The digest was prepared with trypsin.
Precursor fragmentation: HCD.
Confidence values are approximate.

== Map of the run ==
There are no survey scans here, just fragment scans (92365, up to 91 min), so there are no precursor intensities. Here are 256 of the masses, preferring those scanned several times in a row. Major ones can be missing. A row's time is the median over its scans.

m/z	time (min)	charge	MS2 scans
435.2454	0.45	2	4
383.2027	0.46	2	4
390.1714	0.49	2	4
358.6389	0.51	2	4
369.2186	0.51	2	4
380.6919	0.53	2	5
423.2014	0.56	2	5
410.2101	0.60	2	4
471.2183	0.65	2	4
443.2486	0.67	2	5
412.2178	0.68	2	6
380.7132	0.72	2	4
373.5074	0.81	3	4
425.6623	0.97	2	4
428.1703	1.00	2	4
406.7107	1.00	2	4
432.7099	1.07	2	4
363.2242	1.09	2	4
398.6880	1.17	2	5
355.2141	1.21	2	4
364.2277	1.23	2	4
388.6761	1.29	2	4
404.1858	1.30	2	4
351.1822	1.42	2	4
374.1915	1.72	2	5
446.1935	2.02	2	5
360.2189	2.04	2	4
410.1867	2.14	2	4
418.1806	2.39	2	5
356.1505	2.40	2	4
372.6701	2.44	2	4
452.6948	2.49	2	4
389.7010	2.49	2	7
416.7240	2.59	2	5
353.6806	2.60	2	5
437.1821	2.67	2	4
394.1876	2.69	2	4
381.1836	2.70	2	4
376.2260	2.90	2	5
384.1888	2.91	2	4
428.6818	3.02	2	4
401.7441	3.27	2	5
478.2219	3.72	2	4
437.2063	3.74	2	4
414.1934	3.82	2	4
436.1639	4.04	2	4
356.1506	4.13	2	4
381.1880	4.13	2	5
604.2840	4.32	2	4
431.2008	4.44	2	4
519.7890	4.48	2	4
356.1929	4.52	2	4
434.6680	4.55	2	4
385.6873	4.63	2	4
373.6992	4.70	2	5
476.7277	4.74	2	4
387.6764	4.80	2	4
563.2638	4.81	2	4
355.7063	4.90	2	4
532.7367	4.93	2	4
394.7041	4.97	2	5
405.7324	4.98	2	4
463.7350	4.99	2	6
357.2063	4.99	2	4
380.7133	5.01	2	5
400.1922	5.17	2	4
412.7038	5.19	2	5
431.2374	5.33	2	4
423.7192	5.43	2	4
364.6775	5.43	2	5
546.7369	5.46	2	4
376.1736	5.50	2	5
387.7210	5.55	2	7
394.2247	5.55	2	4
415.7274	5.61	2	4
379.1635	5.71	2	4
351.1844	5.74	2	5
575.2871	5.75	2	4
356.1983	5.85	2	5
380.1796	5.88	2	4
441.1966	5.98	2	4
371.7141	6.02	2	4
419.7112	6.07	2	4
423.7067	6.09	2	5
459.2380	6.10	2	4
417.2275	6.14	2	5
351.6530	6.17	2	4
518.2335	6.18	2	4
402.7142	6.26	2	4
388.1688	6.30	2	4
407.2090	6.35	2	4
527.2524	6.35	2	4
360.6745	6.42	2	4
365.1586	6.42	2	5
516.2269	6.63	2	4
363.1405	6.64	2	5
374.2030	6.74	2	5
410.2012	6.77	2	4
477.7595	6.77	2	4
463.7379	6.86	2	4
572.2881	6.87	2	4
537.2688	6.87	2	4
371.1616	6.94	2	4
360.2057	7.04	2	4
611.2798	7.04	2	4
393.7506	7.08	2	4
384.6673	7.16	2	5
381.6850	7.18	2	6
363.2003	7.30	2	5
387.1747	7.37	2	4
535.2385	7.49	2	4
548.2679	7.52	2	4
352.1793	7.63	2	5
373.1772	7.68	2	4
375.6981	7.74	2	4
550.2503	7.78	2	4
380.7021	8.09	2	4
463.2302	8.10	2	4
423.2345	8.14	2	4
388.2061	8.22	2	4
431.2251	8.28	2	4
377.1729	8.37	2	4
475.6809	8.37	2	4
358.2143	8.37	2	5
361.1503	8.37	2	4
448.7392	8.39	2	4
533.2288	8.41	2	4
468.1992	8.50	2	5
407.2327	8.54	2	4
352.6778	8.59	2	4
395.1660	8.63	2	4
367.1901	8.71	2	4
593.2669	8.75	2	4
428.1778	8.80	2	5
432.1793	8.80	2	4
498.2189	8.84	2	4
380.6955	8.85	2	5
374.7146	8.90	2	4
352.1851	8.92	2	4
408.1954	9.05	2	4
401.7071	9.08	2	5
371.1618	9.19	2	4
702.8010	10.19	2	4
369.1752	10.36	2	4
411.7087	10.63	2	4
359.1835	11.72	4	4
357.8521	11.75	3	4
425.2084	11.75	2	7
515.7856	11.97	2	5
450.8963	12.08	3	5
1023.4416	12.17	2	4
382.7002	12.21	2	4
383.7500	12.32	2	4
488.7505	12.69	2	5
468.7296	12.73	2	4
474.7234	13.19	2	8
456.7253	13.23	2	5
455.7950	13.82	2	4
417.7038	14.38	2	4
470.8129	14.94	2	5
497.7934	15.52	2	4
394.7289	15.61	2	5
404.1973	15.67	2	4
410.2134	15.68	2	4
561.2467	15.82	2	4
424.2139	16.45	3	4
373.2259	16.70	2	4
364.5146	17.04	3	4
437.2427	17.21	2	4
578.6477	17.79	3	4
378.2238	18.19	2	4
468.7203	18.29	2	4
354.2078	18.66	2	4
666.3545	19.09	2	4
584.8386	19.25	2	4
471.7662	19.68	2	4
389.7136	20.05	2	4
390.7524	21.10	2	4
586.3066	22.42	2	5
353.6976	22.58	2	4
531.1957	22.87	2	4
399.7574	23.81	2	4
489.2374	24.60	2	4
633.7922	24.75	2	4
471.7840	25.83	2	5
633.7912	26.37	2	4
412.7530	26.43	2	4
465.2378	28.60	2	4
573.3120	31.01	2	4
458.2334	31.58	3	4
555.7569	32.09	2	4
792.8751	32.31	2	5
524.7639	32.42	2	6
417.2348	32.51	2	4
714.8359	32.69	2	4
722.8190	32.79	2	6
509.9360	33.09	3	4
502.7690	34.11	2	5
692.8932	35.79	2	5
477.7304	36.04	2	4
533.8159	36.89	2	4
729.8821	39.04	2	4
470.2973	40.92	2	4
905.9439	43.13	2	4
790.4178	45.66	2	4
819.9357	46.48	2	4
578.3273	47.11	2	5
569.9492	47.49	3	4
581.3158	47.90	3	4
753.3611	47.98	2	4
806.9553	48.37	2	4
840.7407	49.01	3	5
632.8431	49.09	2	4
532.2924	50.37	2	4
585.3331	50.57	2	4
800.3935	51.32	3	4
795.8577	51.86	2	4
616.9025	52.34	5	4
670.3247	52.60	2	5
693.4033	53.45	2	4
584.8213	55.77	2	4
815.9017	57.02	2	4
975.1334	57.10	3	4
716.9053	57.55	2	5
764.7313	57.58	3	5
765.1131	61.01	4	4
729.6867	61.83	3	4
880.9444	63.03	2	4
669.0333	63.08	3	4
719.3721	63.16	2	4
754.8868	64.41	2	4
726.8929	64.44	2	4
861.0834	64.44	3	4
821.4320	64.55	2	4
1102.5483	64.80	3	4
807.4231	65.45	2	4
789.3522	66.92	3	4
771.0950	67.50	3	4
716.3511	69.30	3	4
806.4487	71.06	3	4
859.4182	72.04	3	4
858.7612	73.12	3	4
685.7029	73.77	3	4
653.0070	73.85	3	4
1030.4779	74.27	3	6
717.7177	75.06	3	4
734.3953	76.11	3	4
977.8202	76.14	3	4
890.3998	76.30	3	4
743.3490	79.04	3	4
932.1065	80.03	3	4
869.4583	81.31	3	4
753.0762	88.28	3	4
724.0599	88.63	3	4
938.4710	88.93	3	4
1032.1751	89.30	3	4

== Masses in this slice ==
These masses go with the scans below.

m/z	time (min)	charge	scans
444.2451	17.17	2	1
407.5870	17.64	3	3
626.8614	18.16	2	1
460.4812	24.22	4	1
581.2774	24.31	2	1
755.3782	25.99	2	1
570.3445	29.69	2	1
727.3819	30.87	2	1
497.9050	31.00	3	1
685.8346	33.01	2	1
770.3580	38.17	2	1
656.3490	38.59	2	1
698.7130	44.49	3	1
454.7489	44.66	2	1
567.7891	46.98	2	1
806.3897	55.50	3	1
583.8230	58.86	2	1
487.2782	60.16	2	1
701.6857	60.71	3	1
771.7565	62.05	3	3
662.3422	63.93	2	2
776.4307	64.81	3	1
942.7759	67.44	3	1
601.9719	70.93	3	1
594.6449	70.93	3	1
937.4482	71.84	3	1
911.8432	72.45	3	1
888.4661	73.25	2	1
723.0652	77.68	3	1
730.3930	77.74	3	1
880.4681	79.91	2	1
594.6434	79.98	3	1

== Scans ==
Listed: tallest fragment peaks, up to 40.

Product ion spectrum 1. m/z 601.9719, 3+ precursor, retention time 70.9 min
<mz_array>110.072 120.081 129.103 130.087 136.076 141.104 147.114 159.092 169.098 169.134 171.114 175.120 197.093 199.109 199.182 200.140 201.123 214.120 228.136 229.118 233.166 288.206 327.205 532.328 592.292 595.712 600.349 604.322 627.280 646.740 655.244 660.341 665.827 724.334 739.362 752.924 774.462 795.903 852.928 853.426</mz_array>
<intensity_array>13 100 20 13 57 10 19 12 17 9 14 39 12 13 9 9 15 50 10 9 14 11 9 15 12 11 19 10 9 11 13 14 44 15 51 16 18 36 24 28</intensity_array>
Interpreted peaks:
- imm. F, 120.081
- int(PT-CO), 171.114
- y1, 175.120
- b2-NH3, 197.093
- int(PT), 199.109
- int(NL-CO), 200.140
- b2, 214.120
- int(NL), 228.136
- y2, 288.206
- b3, 327.205
- y4, 532.328
- y10^2, 592.292
- b5-NH3, 604.322
- y11^2, 665.827
- y12^2, 739.362
- y13^2, 795.903
- y14^2, 852.928
- y14^2 M+1, 853.426
Peptide: VNLFFTESPTNPFLR, carrying a sodium ion in place of a proton (+21.982 Da) at an undetermined site (prob. 90%)

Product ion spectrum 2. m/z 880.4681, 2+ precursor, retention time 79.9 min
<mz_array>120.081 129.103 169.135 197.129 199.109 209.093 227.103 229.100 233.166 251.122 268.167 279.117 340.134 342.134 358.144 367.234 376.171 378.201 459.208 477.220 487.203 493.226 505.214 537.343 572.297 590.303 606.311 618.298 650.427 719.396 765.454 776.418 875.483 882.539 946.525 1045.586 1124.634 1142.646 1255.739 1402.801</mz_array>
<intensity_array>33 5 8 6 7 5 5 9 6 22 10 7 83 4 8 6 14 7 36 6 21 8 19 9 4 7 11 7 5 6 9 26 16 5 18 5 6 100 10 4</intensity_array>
Interpreted peaks:
- imm. F, 120.081
- y1-H2O, 129.103
- int(PV-CO), 169.135
- int(PV), 197.129
- a2, 199.109
- b2-H2O, 209.093
- b2, 227.103
- int(PM), 229.100
- int(MF-CO), 251.122
- int(PVA), 268.167
- int(MF), 279.117
- b3-H2O, 340.134
- b3, 358.144
- int(PVAV), 367.234
- int(PMF), 376.171
- y4, 378.201
- a4, 477.220
- b4-H2O, 487.203
- y5, 493.226
- b4, 505.214
- int(PVAVGL), 537.343
- a5, 590.303
- y6, 606.311
- b5, 618.298
- y7, 719.396
- y8, 776.418
- y9, 875.483
- y10, 946.525
- y11, 1045.586
- y12-H2O, 1124.634
- y12, 1142.646
- y13, 1255.739
- y14, 1402.801
Peptide: EPMFIPVAVGLLDSSGK (prob. 99%)

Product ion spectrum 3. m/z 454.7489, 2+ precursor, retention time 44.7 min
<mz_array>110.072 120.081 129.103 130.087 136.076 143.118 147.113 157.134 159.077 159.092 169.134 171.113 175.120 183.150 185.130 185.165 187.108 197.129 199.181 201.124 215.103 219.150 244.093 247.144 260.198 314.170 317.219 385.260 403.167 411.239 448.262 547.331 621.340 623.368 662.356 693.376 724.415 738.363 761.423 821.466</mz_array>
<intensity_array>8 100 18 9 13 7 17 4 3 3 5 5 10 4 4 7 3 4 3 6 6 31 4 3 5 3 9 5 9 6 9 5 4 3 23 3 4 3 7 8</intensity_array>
Interpreted peaks:
- imm. F, 120.081
- y1-H2O, 129.103
- y1-NH3, 130.087
- int(GL-CO), 143.118
- y1, 147.113
- int(GL), 171.113
- int(VD-CO), 187.108
- int(VD), 215.103
- a2, 219.150
- b2, 247.144
- y2, 260.198
- int(VDV), 314.170
- y3, 317.219
- int(DVMG), 403.167
- y4, 448.262
- y5, 547.331
- y6, 662.356
- y7, 761.423
Peptide: FVDVMGLK (prob. 99%)

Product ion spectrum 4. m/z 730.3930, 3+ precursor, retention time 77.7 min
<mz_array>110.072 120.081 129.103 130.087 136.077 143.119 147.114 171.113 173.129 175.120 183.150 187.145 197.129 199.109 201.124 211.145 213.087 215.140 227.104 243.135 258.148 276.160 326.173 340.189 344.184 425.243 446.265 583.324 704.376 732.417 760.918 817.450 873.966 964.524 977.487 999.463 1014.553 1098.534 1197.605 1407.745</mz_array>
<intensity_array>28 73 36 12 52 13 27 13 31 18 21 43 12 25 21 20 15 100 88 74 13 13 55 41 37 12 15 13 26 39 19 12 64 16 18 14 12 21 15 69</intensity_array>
Interpreted peaks:
- y1-H2O, 129.103
- y1-NH3, 130.087
- int(GI-CO), 143.119
- y1, 147.114
- int(GI), 171.113
- int(TV-CO), 173.129
- int(LP-CO), 183.150
- int(VP), 197.129
- int(PE-CO), 199.109
- int(TV), 201.124
- int(LP), 211.145
- a2, 215.140
- int(PE), 227.104
- b2, 243.135
- y2-H2O, 258.148
- y2, 276.160
- b3-H2O, 326.173
- int(PEL), 340.189
- b3, 344.184
- b4-H2O, 425.243
- y4, 446.265
- y13^2, 704.376
- y14^2, 760.918
- y16^2, 873.966
- y9, 999.463
- y10, 1098.534
- y11, 1197.605
- y13, 1407.745
Peptide: IETVPELPLVVSDSIEGIEK plus a sodium ion in place of a proton (+21.982 Da), site not determined (prob. 90%)

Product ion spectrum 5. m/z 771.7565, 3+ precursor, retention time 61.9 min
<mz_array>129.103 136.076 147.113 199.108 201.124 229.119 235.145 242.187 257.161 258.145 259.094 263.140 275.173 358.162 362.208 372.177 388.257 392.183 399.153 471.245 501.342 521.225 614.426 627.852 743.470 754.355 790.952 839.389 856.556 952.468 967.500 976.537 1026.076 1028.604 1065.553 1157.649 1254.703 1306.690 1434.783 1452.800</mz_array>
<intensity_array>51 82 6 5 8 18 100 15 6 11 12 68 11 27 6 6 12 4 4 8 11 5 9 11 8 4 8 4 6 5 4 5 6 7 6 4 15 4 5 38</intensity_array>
Interpreted peaks:
- y1-H2O, 129.103
- imm. Y, 136.076
- y1, 147.113
- int(PT), 199.108
- int(VE-CO), 201.124
- int(VE), 229.119
- a2, 235.145
- int(LK), 242.187
- y2-H2O, 257.161
- y2-NH3, 258.145
- int(EE), 259.094
- b2, 263.140
- y2, 275.173
- int(VEE), 358.162
- b3, 362.208
- int(EEL), 372.177
- y3, 388.257
- int(YVE), 392.183
- int(PEGD), 399.153
- int(VEEL), 471.245
- y4, 501.342
- int(YVEE), 521.225
- y5, 614.426
- y11^2, 627.852
- y6, 743.470
- y14^2, 790.952
- y7, 856.556
- y17^2, 976.537
- y18^2, 1026.076
- y9, 1028.604
- y10, 1157.649
- y11, 1254.703
- y13-H2O, 1434.783
- y13, 1452.800
Peptide: VYVEELKPTPEGDLEILLQK (prob. 99%)

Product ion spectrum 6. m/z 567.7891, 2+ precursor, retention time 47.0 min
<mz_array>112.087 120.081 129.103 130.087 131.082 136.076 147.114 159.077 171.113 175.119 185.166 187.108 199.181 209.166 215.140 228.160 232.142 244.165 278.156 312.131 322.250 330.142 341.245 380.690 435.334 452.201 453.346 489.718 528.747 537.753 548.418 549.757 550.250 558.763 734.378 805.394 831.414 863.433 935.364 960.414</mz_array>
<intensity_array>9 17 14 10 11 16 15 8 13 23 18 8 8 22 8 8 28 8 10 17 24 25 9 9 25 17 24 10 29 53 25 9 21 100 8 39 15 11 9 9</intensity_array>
Interpreted peaks:
- y1-H2O, 129.103
- y1-NH3, 130.087
- a2, 131.082
- y1, 147.114
- b2, 159.077
- a3, 244.165
- y2, 278.156
- y6, 734.378
- y7, 863.433
Peptide: GTLEEVIDMK (prob. 90%)

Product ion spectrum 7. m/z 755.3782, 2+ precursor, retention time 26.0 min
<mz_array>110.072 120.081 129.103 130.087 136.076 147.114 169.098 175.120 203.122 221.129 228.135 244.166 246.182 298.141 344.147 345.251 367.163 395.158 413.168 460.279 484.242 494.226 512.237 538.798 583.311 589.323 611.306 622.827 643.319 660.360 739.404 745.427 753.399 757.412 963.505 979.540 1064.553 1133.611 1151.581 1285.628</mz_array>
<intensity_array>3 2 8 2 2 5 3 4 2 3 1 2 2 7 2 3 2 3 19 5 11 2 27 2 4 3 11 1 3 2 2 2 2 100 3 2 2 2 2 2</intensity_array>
Interpreted peaks:
- imm. Y, 136.076
- y1, 175.120
- a2, 203.122
- y9, 963.505
- y10, 1064.553
- y11, 1151.581
Peptide: MVQSTGAANAQYLR (prob. 90%)

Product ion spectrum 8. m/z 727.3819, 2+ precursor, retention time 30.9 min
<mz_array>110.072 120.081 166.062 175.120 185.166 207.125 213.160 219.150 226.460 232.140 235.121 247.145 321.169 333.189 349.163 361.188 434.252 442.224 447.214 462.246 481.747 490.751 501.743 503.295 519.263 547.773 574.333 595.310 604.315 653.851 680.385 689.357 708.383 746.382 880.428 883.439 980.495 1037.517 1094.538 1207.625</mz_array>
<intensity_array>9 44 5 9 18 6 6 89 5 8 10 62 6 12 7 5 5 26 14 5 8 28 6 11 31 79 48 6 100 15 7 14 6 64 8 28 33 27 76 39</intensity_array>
Interpreted peaks:
- imm. H, 110.072
- imm. F, 120.081
- y1, 175.120
- int(VI-CO), 185.166
- int(PH-CO), 207.125
- int(VI), 213.160
- a2, 219.150
- y2, 232.140
- int(PH), 235.121
- b2, 247.145
- y3, 333.189
- int(GGPH), 349.163
- y9^2, 442.224
- y10-H2O^2, 481.747
- y10^2, 490.751
- y5, 503.295
- y11^2, 519.263
- y12^2, 547.773
- y6, 574.333
- y13-H2O^2, 595.310
- y13^2, 604.315
- y14^2, 653.851
- y7, 689.357
- b7, 708.383
- y8, 746.382
- b9, 880.428
- y9, 883.439
- y10, 980.495
- y11, 1037.517
- y12, 1094.538
- y13, 1207.625
Peptide: FVIGGPHGDAGLTGR (prob. 99%)

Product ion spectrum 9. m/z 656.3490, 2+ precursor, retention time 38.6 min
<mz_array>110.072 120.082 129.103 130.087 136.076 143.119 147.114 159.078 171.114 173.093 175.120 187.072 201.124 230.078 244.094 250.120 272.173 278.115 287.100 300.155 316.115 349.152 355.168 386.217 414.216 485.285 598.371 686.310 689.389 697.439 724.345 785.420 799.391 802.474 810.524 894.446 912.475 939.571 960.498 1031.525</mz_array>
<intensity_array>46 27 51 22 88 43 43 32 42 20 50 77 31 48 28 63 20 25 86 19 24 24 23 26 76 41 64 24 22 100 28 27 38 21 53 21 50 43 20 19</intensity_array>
Interpreted peaks:
- a2, 159.078
- y1, 175.120
- b2, 187.072
- b3, 244.094
- y2, 272.173
- int(EGE), 316.115
- y3, 386.217
- y4, 485.285
- y5, 598.371
- y6, 697.439
- y7, 810.524
- y8, 939.571
Peptide: GEGEEIVLVNPR (prob. 99%)

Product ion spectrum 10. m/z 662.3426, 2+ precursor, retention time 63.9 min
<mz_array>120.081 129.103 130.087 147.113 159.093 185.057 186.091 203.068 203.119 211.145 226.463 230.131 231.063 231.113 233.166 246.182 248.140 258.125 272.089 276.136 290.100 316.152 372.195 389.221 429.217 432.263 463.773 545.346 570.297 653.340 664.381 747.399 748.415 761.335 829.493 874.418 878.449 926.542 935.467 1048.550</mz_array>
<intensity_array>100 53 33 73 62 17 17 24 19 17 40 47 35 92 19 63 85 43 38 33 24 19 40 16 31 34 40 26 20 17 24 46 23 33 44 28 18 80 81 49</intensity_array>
Interpreted peaks:
- imm. F, 120.081
- y1-H2O, 129.103
- y1-NH3, 130.087
- y1, 147.113
- imm. W, 159.093
- int(SD-H2O), 185.057
- int(SD), 203.068
- y2, 246.182
- a2, 248.140
- b2-H2O, 258.125
- b2, 276.136
- int(SDL), 316.152
- b3-NH3, 372.195
- b3, 389.221
- b4-NH3, 429.217
- y3, 432.263
- y4, 545.346
- parent-H2O^2, 653.340
- y6, 747.399
- b7-H2O, 761.335
- b8-H2O, 874.418
- y7, 878.449
- y8, 935.467
- y9, 1048.550
Peptide: QFLGMSDLWVK (prob. 99%)

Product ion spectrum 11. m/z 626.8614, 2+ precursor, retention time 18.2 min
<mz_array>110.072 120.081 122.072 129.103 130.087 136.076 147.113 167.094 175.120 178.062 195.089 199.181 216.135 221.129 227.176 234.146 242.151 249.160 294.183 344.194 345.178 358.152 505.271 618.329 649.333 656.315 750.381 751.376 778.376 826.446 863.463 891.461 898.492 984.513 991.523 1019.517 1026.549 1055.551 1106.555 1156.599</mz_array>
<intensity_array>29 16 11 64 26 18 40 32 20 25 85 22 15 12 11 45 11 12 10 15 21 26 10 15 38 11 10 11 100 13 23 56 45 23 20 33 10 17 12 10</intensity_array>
Interpreted peaks:
- imm. H, 110.072
- imm. F, 120.081
- y1-H2O, 129.103
- y1-NH3, 130.087
- y1, 147.113
- a2, 199.181
- b2, 227.176
- y2, 294.183
- y8-NH3^2, 505.271
- y7, 898.492
- y8, 1026.549
Peptide: ILQPVRDHFK (prob. 90%)
Likely interfering peptide: RLTYDEIQSK/2 at m/z 626.83, with y2 234.146, b5 649.333, b6 778.376, b7 891.461, b8 1019.517, b9 1106.555

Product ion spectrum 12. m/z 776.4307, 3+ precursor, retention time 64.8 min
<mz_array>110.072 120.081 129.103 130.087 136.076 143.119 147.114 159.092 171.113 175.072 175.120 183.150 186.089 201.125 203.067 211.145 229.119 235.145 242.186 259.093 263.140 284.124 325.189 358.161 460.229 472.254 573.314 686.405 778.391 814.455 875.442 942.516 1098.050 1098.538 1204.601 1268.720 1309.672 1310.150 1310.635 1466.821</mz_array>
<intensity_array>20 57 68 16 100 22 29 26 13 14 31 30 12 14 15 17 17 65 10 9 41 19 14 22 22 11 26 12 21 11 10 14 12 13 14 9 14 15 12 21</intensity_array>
Interpreted peaks:
- y1-H2O, 129.103
- y1-NH3, 130.087
- imm. Y, 136.076
- y1, 147.114
- a2, 235.145
- b2, 263.140
- int(PEG), 284.124
- int(VEE), 358.161
- y11, 1268.720
- y13, 1466.821
Peptide: VYVEELKPTPEGD[Methyl]LEILLQK (prob. 20%); or VYVEELKPTPE[Methyl]GDLEILLQK (prob. 10%); or VYVEELKPTPEGDLE[Methyl]ILLQK (prob. 10%)
The fragments leave the site open.

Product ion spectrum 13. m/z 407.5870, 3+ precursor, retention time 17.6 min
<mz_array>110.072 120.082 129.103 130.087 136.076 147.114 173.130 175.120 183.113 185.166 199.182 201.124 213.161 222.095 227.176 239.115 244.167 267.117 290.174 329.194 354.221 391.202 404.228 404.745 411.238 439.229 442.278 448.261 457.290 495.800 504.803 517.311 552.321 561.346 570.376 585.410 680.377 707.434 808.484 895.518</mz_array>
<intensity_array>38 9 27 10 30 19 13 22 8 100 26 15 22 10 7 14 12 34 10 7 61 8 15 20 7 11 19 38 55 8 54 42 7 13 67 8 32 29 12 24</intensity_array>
Interpreted peaks:
- imm. H, 110.072
- y1-H2O, 129.103
- y1-NH3, 130.087
- y1, 147.114
- int(LS-CO), 173.130
- int(LS-H2O), 183.113
- a2, 185.166
- int(IL-CO), 199.182
- int(LS), 201.124
- b2, 213.161
- int(IL), 227.176
- int(TH), 239.115
- y2, 244.167
- y6^2, 354.221
- y7^2, 404.745
- int(LSTH), 439.229
- y8^2, 448.261
- y4, 457.290
- y9-H2O^2, 495.800
- y9^2, 504.803
- y10^2, 561.346
- y5, 570.376
- y6, 707.434
- y7, 808.484
- y8, 895.518
Peptide: VILSTHLGRPK (prob. 90%)

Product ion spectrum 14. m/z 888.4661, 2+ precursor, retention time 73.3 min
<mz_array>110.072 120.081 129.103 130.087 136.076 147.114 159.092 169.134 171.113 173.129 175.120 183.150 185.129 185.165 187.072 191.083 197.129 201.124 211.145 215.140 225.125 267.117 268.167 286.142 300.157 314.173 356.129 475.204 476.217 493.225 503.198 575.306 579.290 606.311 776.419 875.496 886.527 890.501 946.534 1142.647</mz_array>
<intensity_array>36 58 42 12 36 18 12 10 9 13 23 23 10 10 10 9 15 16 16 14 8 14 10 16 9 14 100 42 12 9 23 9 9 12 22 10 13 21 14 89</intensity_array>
Relative to scan 2, this peptide measures about 16.00 Da heavier. Shared peaks include scan 2's y5, y6, y8, y9, y10 and y12.
Interpreted peaks:
- imm. F, 120.081
- y1-H2O, 129.103
- y1-NH3, 130.087
- y1, 147.114
- int(PV-CO), 169.134
- int(VA), 171.113
- int(IP-CO), 183.150
- int(PV), 197.129
- int(IP), 211.145
- int(PVA), 268.167
- b3-H2O, 356.129
- y5, 493.225
- b4-H2O, 503.198
- y6, 606.311
- y8, 776.419
- y9, 875.496
- y10, 946.534
- y12, 1142.647
Peptide: EPM[Oxidation]FIPVAVGLLDSSGK (prob. 90%)

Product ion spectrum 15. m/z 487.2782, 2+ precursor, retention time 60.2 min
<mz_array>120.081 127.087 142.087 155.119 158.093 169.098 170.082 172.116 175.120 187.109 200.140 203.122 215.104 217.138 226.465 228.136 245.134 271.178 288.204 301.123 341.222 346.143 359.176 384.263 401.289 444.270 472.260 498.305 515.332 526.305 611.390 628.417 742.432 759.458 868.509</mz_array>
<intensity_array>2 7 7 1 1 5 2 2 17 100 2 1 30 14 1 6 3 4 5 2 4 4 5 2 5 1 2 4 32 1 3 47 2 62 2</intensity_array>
Interpreted peaks:
- y1-NH3, 158.093
- y1, 175.120
- a2, 187.109
- int(LN-CO), 200.140
- b2, 215.104
- int(ML-CO), 217.138
- int(LN), 228.136
- int(ML), 245.134
- y2-NH3, 271.178
- y2, 288.204
- int(LNL), 341.222
- b3, 346.143
- int(MLN), 359.176
- y3-NH3, 384.263
- y3, 401.289
- int(MLNL), 472.260
- y4-NH3, 498.305
- y4, 515.332
- y5-NH3, 611.390
- y5, 628.417
- y6-NH3, 742.432
- y6, 759.458
Peptide: DVMLNLLR (prob. 70%); or DVMINLLR (prob. 30%)
Leucine and isoleucine cannot be told apart here.

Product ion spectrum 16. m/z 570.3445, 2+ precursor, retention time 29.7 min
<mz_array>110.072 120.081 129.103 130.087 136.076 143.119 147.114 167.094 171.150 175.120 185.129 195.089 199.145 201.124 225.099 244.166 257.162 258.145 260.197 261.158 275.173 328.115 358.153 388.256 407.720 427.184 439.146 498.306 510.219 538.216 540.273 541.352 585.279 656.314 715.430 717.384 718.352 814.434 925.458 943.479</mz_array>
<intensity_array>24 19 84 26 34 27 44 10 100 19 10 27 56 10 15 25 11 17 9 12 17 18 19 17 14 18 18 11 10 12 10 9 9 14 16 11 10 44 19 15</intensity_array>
Interpreted peaks:
- imm. F, 120.081
- y1-H2O, 129.103
- y1-NH3, 130.087
- imm. Y, 136.076
- y1, 147.114
- y2-H2O, 257.162
- y2-NH3, 258.145
- y2, 275.173
- y3, 388.256
Peptide: KIFISYIQK (prob. 90%)

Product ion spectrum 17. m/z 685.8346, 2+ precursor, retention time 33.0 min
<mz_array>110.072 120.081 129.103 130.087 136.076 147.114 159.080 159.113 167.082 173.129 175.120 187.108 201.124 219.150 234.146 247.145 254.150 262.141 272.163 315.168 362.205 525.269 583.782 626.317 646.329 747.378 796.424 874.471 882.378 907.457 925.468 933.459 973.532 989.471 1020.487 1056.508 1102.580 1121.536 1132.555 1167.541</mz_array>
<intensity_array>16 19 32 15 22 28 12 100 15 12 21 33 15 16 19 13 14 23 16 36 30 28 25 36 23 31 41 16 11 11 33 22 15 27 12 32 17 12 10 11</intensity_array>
Interpreted peaks:
- y1-H2O, 129.103
- y1-NH3, 130.087
- imm. Y, 136.076
- y1, 147.114
- a2, 159.113
- b2, 187.108
- y2, 234.146
- int(GLT-H2O), 254.150
- int(GLT), 272.163
- b3, 315.168
- y4, 362.205
- y5, 525.269
- y11-H2O^2, 583.782
- y6, 626.317
- y8, 796.424
- y9-H2O, 907.457
- y9, 925.468
- y10, 1056.508
- y11-NH3, 1167.541
Peptide: SVQMEGLTYGASK (prob. 99%)
Likely interfering peptide: VFTSWTGGGAAASR/2 at m/z 684.34, with y1 175.120, b2 247.145, y8 646.329, y9 747.378, y10 933.459, y11 1020.487, y12 1121.536

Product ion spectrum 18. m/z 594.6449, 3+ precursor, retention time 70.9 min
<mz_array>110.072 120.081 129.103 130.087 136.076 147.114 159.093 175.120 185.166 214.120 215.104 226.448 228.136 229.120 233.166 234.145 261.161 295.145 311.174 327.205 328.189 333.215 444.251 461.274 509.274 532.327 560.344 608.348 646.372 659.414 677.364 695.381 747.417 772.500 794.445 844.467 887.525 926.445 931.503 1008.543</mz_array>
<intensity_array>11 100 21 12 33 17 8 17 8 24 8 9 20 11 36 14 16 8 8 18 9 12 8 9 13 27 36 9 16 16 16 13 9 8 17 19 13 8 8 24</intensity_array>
Relative to scan 1, this peptide measures about 21.98 Da lighter. The peaks in common include scan 1's b2, b3, y1 and y4.
Interpreted peaks:
- imm. F, 120.081
- y1, 175.120
- b2, 214.120
- b3, 327.205
- y4, 532.327
- y5, 646.372
- y6, 747.417
- y7, 844.467
- y8, 931.503
Peptide: VNLFFTESPTNPFLR (prob. 99%)
Likely interfering peptide: VPTPNVSVVDLVVQVSK/3 at m/z 594.01, with y1 147.114, y2 234.145, y3 333.215, y4 461.274, b5 509.274, y5 560.344, y6 659.414, y7 772.500, b8 794.445, y8 887.525, b10 1008.543

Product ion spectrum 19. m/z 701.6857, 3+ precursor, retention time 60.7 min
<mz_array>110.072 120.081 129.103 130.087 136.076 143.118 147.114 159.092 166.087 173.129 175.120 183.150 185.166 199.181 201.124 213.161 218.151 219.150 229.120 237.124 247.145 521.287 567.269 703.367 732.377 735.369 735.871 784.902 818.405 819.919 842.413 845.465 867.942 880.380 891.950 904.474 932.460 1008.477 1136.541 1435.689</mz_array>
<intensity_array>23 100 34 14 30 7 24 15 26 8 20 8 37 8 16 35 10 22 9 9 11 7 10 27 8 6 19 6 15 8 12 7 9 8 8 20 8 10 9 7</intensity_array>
Interpreted peaks:
- imm. H, 110.072
- imm. F, 120.081
- y1-H2O, 129.103
- y1-NH3, 130.087
- imm. Y, 136.076
- y1, 147.114
- y2-NH3, 201.124
- y2, 218.151
- b12, 1435.689
Peptide: QLQLEGYLNFDNLEHAAK (prob. 50%)

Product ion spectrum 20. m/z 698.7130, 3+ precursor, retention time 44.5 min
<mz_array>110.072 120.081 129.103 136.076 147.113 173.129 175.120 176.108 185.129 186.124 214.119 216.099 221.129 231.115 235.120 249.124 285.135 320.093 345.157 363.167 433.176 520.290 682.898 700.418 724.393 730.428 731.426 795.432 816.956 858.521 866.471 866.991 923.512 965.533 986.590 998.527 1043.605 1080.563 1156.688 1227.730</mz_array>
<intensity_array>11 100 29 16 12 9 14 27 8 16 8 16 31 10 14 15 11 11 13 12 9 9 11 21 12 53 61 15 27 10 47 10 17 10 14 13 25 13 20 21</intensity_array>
Interpreted peaks:
- imm. H, 110.072
- imm. F, 120.081
- y1, 175.120
- int(AL), 185.129
- int(NV-CO), 186.124
- int(NV), 214.119
- int(TN), 216.099
- a2, 221.129
- b2-H2O, 231.115
- int(PH), 235.120
- b2, 249.124
- b3-H2O, 345.157
- b3, 363.167
- y4, 520.290
- y12^2, 682.898
- y6, 730.428
- y13^2, 731.426
- y15^2, 816.956
- y7, 858.521
- y17^2, 923.512
- y18-NH3^2, 965.533
- y8, 986.590
- y9, 1043.605
- y10, 1156.688
- y11, 1227.730
Peptide: FTNVGNPHALGQKPLTFPR (prob. 99%)

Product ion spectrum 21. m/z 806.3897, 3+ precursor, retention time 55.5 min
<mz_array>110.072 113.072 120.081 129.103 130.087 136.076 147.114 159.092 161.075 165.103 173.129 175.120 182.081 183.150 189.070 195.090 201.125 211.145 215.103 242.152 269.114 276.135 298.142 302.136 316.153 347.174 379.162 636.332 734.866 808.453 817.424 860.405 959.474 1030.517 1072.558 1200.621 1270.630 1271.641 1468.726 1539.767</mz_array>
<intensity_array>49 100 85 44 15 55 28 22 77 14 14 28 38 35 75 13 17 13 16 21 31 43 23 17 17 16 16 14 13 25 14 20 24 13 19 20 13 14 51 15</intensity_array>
Interpreted peaks:
- imm. H, 110.072
- imm. F, 120.081
- imm. Y, 136.076
- a2, 161.075
- int(SL-CO), 173.129
- y1, 182.081
- b2, 189.070
- int(SL), 201.125
- int(VD), 215.103
- int(LQ), 242.152
- y2, 269.114
- int(FQ), 276.135
- int(DSL-H2O), 298.142
- int(VDS), 302.136
- int(DSL), 316.153
- int(FQA), 347.174
- y3-H2O, 379.162
- y14^2, 734.866
- y7, 817.424
- b8-H2O, 860.405
- y12, 1270.630
- y12 M+1, 1271.641
- y14, 1468.726
- y15, 1539.767
Peptide: GMVDSLFQAPTGTGTHHAVLQSY (prob. 90%)

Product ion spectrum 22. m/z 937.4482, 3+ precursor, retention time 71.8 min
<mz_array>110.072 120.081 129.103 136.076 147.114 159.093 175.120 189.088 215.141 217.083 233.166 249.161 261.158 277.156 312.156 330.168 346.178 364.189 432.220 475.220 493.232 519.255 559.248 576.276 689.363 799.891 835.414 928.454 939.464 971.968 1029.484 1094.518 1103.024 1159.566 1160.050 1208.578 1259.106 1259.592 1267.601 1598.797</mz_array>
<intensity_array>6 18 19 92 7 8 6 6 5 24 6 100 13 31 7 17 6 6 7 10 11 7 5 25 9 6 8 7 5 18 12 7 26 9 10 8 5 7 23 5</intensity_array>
Interpreted peaks:
- imm. F, 120.081
- y1-H2O, 129.103
- imm. Y, 136.076
- y1, 147.114
- imm. W, 159.093
- int(SE-CO), 189.088
- int(SE), 217.083
- a2, 249.161
- y2, 261.158
- b2, 277.156
- int(ISE-H2O), 312.156
- int(ISE), 330.168
- b3-H2O, 346.178
- b3, 364.189
- y4, 432.220
- b4-H2O, 475.220
- b4, 493.232
- y5, 519.255
- y6-NH3, 559.248
- y6, 576.276
- y7, 689.363
- y14^2, 799.891
- y15^2, 835.414
- y16^2, 928.454
- y17^2, 971.968
- y18^2, 1029.484
- y19-NH3^2, 1094.518
- y19^2, 1103.024
- y20^2, 1159.566
- y11, 1208.578
- y22^2, 1267.601
- y14, 1598.797
Peptide: YISEIFDSWASFRPQYMIGSGNNK (prob. 99%)

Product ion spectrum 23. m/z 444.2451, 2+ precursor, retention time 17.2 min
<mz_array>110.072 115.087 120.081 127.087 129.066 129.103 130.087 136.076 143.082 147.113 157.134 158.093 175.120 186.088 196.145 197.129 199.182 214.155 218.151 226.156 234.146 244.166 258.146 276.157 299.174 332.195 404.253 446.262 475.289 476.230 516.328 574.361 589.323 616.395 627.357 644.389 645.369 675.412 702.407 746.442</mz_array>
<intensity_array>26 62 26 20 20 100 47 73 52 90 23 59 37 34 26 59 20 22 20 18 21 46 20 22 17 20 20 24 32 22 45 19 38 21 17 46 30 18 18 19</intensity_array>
Interpreted peaks:
- y1-H2O, 129.103
- y1-NH3, 130.087
- y1, 147.113
- a2, 158.093
- b2, 186.088
- y2-H2O, 258.146
- y2, 276.157
- b3, 299.174
- y5, 589.323
- y6, 702.407
Peptide: NAILAEEK (prob. 99%)

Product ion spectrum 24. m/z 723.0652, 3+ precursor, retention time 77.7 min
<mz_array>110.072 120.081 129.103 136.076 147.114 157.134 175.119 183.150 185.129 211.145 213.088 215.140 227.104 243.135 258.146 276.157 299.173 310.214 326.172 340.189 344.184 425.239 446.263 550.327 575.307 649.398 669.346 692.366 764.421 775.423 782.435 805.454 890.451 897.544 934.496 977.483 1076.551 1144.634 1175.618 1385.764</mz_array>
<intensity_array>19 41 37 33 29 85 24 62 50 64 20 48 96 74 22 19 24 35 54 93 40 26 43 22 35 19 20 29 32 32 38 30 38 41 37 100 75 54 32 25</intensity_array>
Relative to scan 4, this peptide measures about 21.98 Da lighter. The peaks in common include scan 4's b2, b3, y1, y2 and y4. Moved by the same mass: scan 4's y9 to 977.483, y10 to 1076.551, y11 to 1175.618, y13 to 1385.764.
Interpreted peaks:
- y1-H2O, 129.103
- y1, 147.114
- int(LP-CO), 183.150
- int(LP), 211.145
- a2, 215.140
- int(PE), 227.104
- b2, 243.135
- y2-H2O, 258.146
- y2, 276.157
- int(PLV), 310.214
- b3-H2O, 326.172
- int(PEL), 340.189
- b3, 344.184
- b4-H2O, 425.239
- y4, 446.263
- int(PELPL), 550.327
- y5, 575.307
- int(PELPLV), 649.398
- b6, 669.346
- b7-H2O, 764.421
- y7, 775.423
- b7, 782.435
- y8, 890.451
- y9, 977.483
- y10, 1076.551
- y11, 1175.618
- y13, 1385.764
Peptide: IETVPELPLVVSDSIEGIEK (prob. 99%)

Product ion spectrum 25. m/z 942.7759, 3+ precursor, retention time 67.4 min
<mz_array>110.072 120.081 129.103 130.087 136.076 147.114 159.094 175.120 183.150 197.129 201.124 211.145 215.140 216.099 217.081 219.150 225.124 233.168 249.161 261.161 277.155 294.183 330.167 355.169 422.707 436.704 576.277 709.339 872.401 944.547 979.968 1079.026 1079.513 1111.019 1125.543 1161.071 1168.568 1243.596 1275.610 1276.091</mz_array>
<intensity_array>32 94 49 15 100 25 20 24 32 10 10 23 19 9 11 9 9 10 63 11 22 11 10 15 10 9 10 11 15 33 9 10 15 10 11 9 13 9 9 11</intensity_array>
Against scan 22, this peptide measures about 15.98 Da heavier. The peaks in common include that scan's b2, y1 and y6. Shifted by that mass, divided by the ion's charge: scan 22's y17^2 to 979.968, y19^2 to 1111.019, y22^2 to 1275.610.
Interpreted peaks:
- imm. F, 120.081
- y1-H2O, 129.103
- y1-NH3, 130.087
- imm. Y, 136.076
- y1, 147.114
- imm. W, 159.094
- int(IS), 201.124
- int(SE), 217.081
- int(IF-CO), 233.168
- a2, 249.161
- int(IF), 261.161
- b2, 277.155
- int(ISE), 330.167
- y6, 576.277
- y17^2, 979.968
- y19^2, 1111.019
- y22-CH4SO^2, 1243.596
- y22^2, 1275.610
Peptide: YISEIFDSWASFRPQYM[Oxidation]IGSGNNK (prob. 60%)

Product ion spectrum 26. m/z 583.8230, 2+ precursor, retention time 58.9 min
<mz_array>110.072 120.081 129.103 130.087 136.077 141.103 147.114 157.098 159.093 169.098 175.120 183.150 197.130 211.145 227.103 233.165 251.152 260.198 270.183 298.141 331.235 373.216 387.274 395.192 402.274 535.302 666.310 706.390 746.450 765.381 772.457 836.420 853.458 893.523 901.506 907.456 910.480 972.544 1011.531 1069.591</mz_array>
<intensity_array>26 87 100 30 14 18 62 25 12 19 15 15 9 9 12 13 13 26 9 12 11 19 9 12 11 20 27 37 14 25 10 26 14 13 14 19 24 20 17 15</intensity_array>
Interpreted peaks:
- y1-H2O, 129.103
- y1-NH3, 130.087
- y1, 147.114
- y2, 260.198
- int(PAE), 298.141
- y3, 331.235
- b4, 395.192
- y4, 402.274
- y11^2, 535.302
- b7, 666.310
- b8, 765.381
- y8, 772.457
- b9, 836.420
- y9, 901.506
- b10, 907.456
- y10, 972.544
- y11, 1069.591
Peptide: PPAEEAAVAALK (prob. 99%)

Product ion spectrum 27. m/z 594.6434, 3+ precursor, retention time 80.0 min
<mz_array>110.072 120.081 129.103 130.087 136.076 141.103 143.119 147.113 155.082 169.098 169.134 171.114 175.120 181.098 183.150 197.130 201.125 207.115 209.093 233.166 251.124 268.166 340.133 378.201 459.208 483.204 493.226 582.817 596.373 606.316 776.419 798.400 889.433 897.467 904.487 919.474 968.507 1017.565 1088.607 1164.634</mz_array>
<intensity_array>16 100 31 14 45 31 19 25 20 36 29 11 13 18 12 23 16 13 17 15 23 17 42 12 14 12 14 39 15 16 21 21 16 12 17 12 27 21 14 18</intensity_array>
Interpreted peaks: no assignments
Peptide: no peptide assigned

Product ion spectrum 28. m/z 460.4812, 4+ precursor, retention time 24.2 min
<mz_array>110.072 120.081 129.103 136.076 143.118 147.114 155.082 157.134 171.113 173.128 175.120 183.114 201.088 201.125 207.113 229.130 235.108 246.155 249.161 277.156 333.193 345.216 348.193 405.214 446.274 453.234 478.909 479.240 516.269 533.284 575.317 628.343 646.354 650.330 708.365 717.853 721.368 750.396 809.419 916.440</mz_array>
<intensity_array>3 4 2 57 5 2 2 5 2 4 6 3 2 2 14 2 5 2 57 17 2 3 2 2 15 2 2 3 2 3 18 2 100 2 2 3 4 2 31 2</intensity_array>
Interpreted peaks:
- imm. H, 110.072
- imm. F, 120.081
- y1, 175.120
- a2, 207.113
- b2, 235.108
- b4, 405.214
- b9-H2O^2, 453.234
- y13^3, 478.909
- y13^3 M+1, 479.240
- y4, 516.269
- y13^2, 717.853
- y8, 916.440
Peptide: SFAVPGNHLGQQSHGFR (prob. 90%)

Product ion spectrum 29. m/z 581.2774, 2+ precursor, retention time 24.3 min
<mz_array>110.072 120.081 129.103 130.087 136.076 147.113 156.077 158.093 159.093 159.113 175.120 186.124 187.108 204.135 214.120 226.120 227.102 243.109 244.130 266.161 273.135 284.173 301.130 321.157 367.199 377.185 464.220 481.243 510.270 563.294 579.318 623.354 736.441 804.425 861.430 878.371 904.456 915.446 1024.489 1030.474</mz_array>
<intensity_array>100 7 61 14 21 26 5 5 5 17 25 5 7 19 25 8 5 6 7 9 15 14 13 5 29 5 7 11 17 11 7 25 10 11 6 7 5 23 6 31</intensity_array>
Interpreted peaks:
- imm. H, 110.072
- y1-H2O, 129.103
- y1-NH3, 130.087
- imm. Y, 136.076
- y1, 147.113
- imm. W, 159.093
- y2-H2O, 266.161
- a2, 273.135
- y2, 284.173
- b2, 301.130
- y6, 861.430
- y7, 1024.489
Peptide: HYYDWLHK (prob. 98%)

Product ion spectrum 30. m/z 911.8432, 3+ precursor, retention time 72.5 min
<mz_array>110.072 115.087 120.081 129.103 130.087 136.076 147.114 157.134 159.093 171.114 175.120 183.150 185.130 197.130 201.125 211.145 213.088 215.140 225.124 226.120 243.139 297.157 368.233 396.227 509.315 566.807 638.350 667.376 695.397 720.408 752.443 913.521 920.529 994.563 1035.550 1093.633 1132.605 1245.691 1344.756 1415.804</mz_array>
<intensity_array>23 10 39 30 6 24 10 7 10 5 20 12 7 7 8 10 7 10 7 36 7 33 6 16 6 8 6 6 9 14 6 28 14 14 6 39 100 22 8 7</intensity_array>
Interpreted peaks:
- imm. F, 120.081
- a2, 157.134
- int(AV), 171.114
- y1, 175.120
- int(LP-CO), 183.150
- b2, 185.130
- int(PV), 197.130
- int(TV), 201.125
- int(LP), 211.145
- int(PD), 213.088
- int(PQ), 226.120
- int(PQA), 297.157
- int(VPQA), 396.227
- int(PQAVL), 509.315
- y10^2, 566.807
- b13^2, 695.397
- y6, 720.408
- y8, 920.529
- b9, 994.563
- y9, 1035.550
- b10, 1093.633
- y10, 1132.605
- y11, 1245.691
- y12, 1344.756
- y13, 1415.804
Peptide: LANKPVEIEVPQAVLPDTVFEAVVR (prob. 99%)

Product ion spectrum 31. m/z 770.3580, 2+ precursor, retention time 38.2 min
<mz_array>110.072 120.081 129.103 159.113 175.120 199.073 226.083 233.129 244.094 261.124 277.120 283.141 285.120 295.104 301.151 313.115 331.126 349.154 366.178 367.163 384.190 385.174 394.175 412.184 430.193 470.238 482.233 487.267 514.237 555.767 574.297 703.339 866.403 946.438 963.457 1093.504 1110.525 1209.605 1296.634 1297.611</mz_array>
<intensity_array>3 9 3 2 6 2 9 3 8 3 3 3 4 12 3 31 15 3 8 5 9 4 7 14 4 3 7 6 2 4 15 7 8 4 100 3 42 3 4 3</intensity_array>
Interpreted peaks:
- imm. F, 120.081
- y1, 175.120
- b2-H2O, 226.083
- int(PY-CO), 233.129
- b2, 244.094
- int(PY), 261.124
- int(NSV-H2O), 283.141
- int(NSV), 301.151
- b3-H2O, 313.115
- b3, 331.126
- int(ESPA), 385.174
- b4-H2O, 412.184
- b4, 430.193
- y5-NH3, 470.238
- y9^2, 482.233
- y5, 487.267
- y10^2, 555.767
- y6, 574.297
- y7, 703.339
- y8, 866.403
- y9-NH3, 946.438
- y9, 963.457
- y10-NH3, 1093.504
- y10, 1110.525
- y11, 1209.605
- y12, 1296.634
Peptide: ENSVFPYESPAGSR (prob. 99%)

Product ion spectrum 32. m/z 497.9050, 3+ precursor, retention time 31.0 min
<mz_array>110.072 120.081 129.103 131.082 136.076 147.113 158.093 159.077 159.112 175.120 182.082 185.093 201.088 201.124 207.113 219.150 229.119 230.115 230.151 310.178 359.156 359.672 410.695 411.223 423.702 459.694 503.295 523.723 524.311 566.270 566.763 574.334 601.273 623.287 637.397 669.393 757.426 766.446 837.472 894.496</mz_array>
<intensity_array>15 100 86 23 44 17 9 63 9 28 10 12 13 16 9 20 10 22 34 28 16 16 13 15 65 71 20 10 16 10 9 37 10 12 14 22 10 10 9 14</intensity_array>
Interpreted peaks:
- imm. H, 110.072
- imm. F, 120.081
- y1-NH3, 158.093
- y1, 175.120
- a2, 219.150
- b9^2, 459.694
- y5, 503.295
- b11^2, 523.723
- y6, 574.334
- y13^2, 623.287
Peptide: FVIGGPHGDAGLTGR plus a calcium ion in place of two protons (+37.947 Da), site not determined (prob. 40%)

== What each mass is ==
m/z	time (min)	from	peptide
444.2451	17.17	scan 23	NAILAEEK
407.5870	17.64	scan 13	VILSTHLGRPK
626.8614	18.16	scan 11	ILQPVRDHFK
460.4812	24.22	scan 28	SFAVPGNHLGQQSHGFR
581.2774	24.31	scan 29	HYYDWLHK
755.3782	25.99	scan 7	MVQSTGAANAQYLR
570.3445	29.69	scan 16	KIFISYIQK
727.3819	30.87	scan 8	FVIGGPHGDAGLTGR
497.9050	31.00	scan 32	FVIGGPHGDAGLTGR and a calcium ion in place of two protons (+37.947 Da), position not fixed by the fragments (only a guess)
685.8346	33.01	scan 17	SVQMEGLTYGASK
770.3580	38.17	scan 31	ENSVFPYESPAGSR
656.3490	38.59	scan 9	GEGEEIVLVNPR
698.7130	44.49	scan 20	FTNVGNPHALGQKPLTFPR
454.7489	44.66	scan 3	FVDVMGLK
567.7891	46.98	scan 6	GTLEEVIDMK
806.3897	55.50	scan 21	GMVDSLFQAPTGTGTHHAVLQSY
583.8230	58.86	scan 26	PPAEEAAVAALK
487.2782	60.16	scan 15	DVMLNLLR (I or L uncertain)
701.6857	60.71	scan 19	QLQLEGYLNFDNLEHAAK (only a guess)
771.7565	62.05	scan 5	VYVEELKPTPEGDLEILLQK
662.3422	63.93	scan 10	QFLGMSDLWVK
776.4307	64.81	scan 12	VYVEELKPTPEGD[Methyl]LEILLQK (only a guess)
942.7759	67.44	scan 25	YISEIFDSWASFRPQYM[Oxidation]IGSGNNK (uncertain)
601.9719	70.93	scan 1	VNLFFTESPTNPFLR + a sodium ion in place of a proton (+21.982 Da) (site open)
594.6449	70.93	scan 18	VNLFFTESPTNPFLR
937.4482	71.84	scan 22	YISEIFDSWASFRPQYMIGSGNNK
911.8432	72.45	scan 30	LANKPVEIEVPQAVLPDTVFEAVVR
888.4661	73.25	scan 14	EPM[Oxidation]FIPVAVGLLDSSGK
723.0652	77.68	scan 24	IETVPELPLVVSDSIEGIEK
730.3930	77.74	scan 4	IETVPELPLVVSDSIEGIEK with a sodium ion in place of a proton (+21.982 Da) (unlocalised)
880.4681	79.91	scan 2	EPMFIPVAVGLLDSSGK
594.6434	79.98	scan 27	no label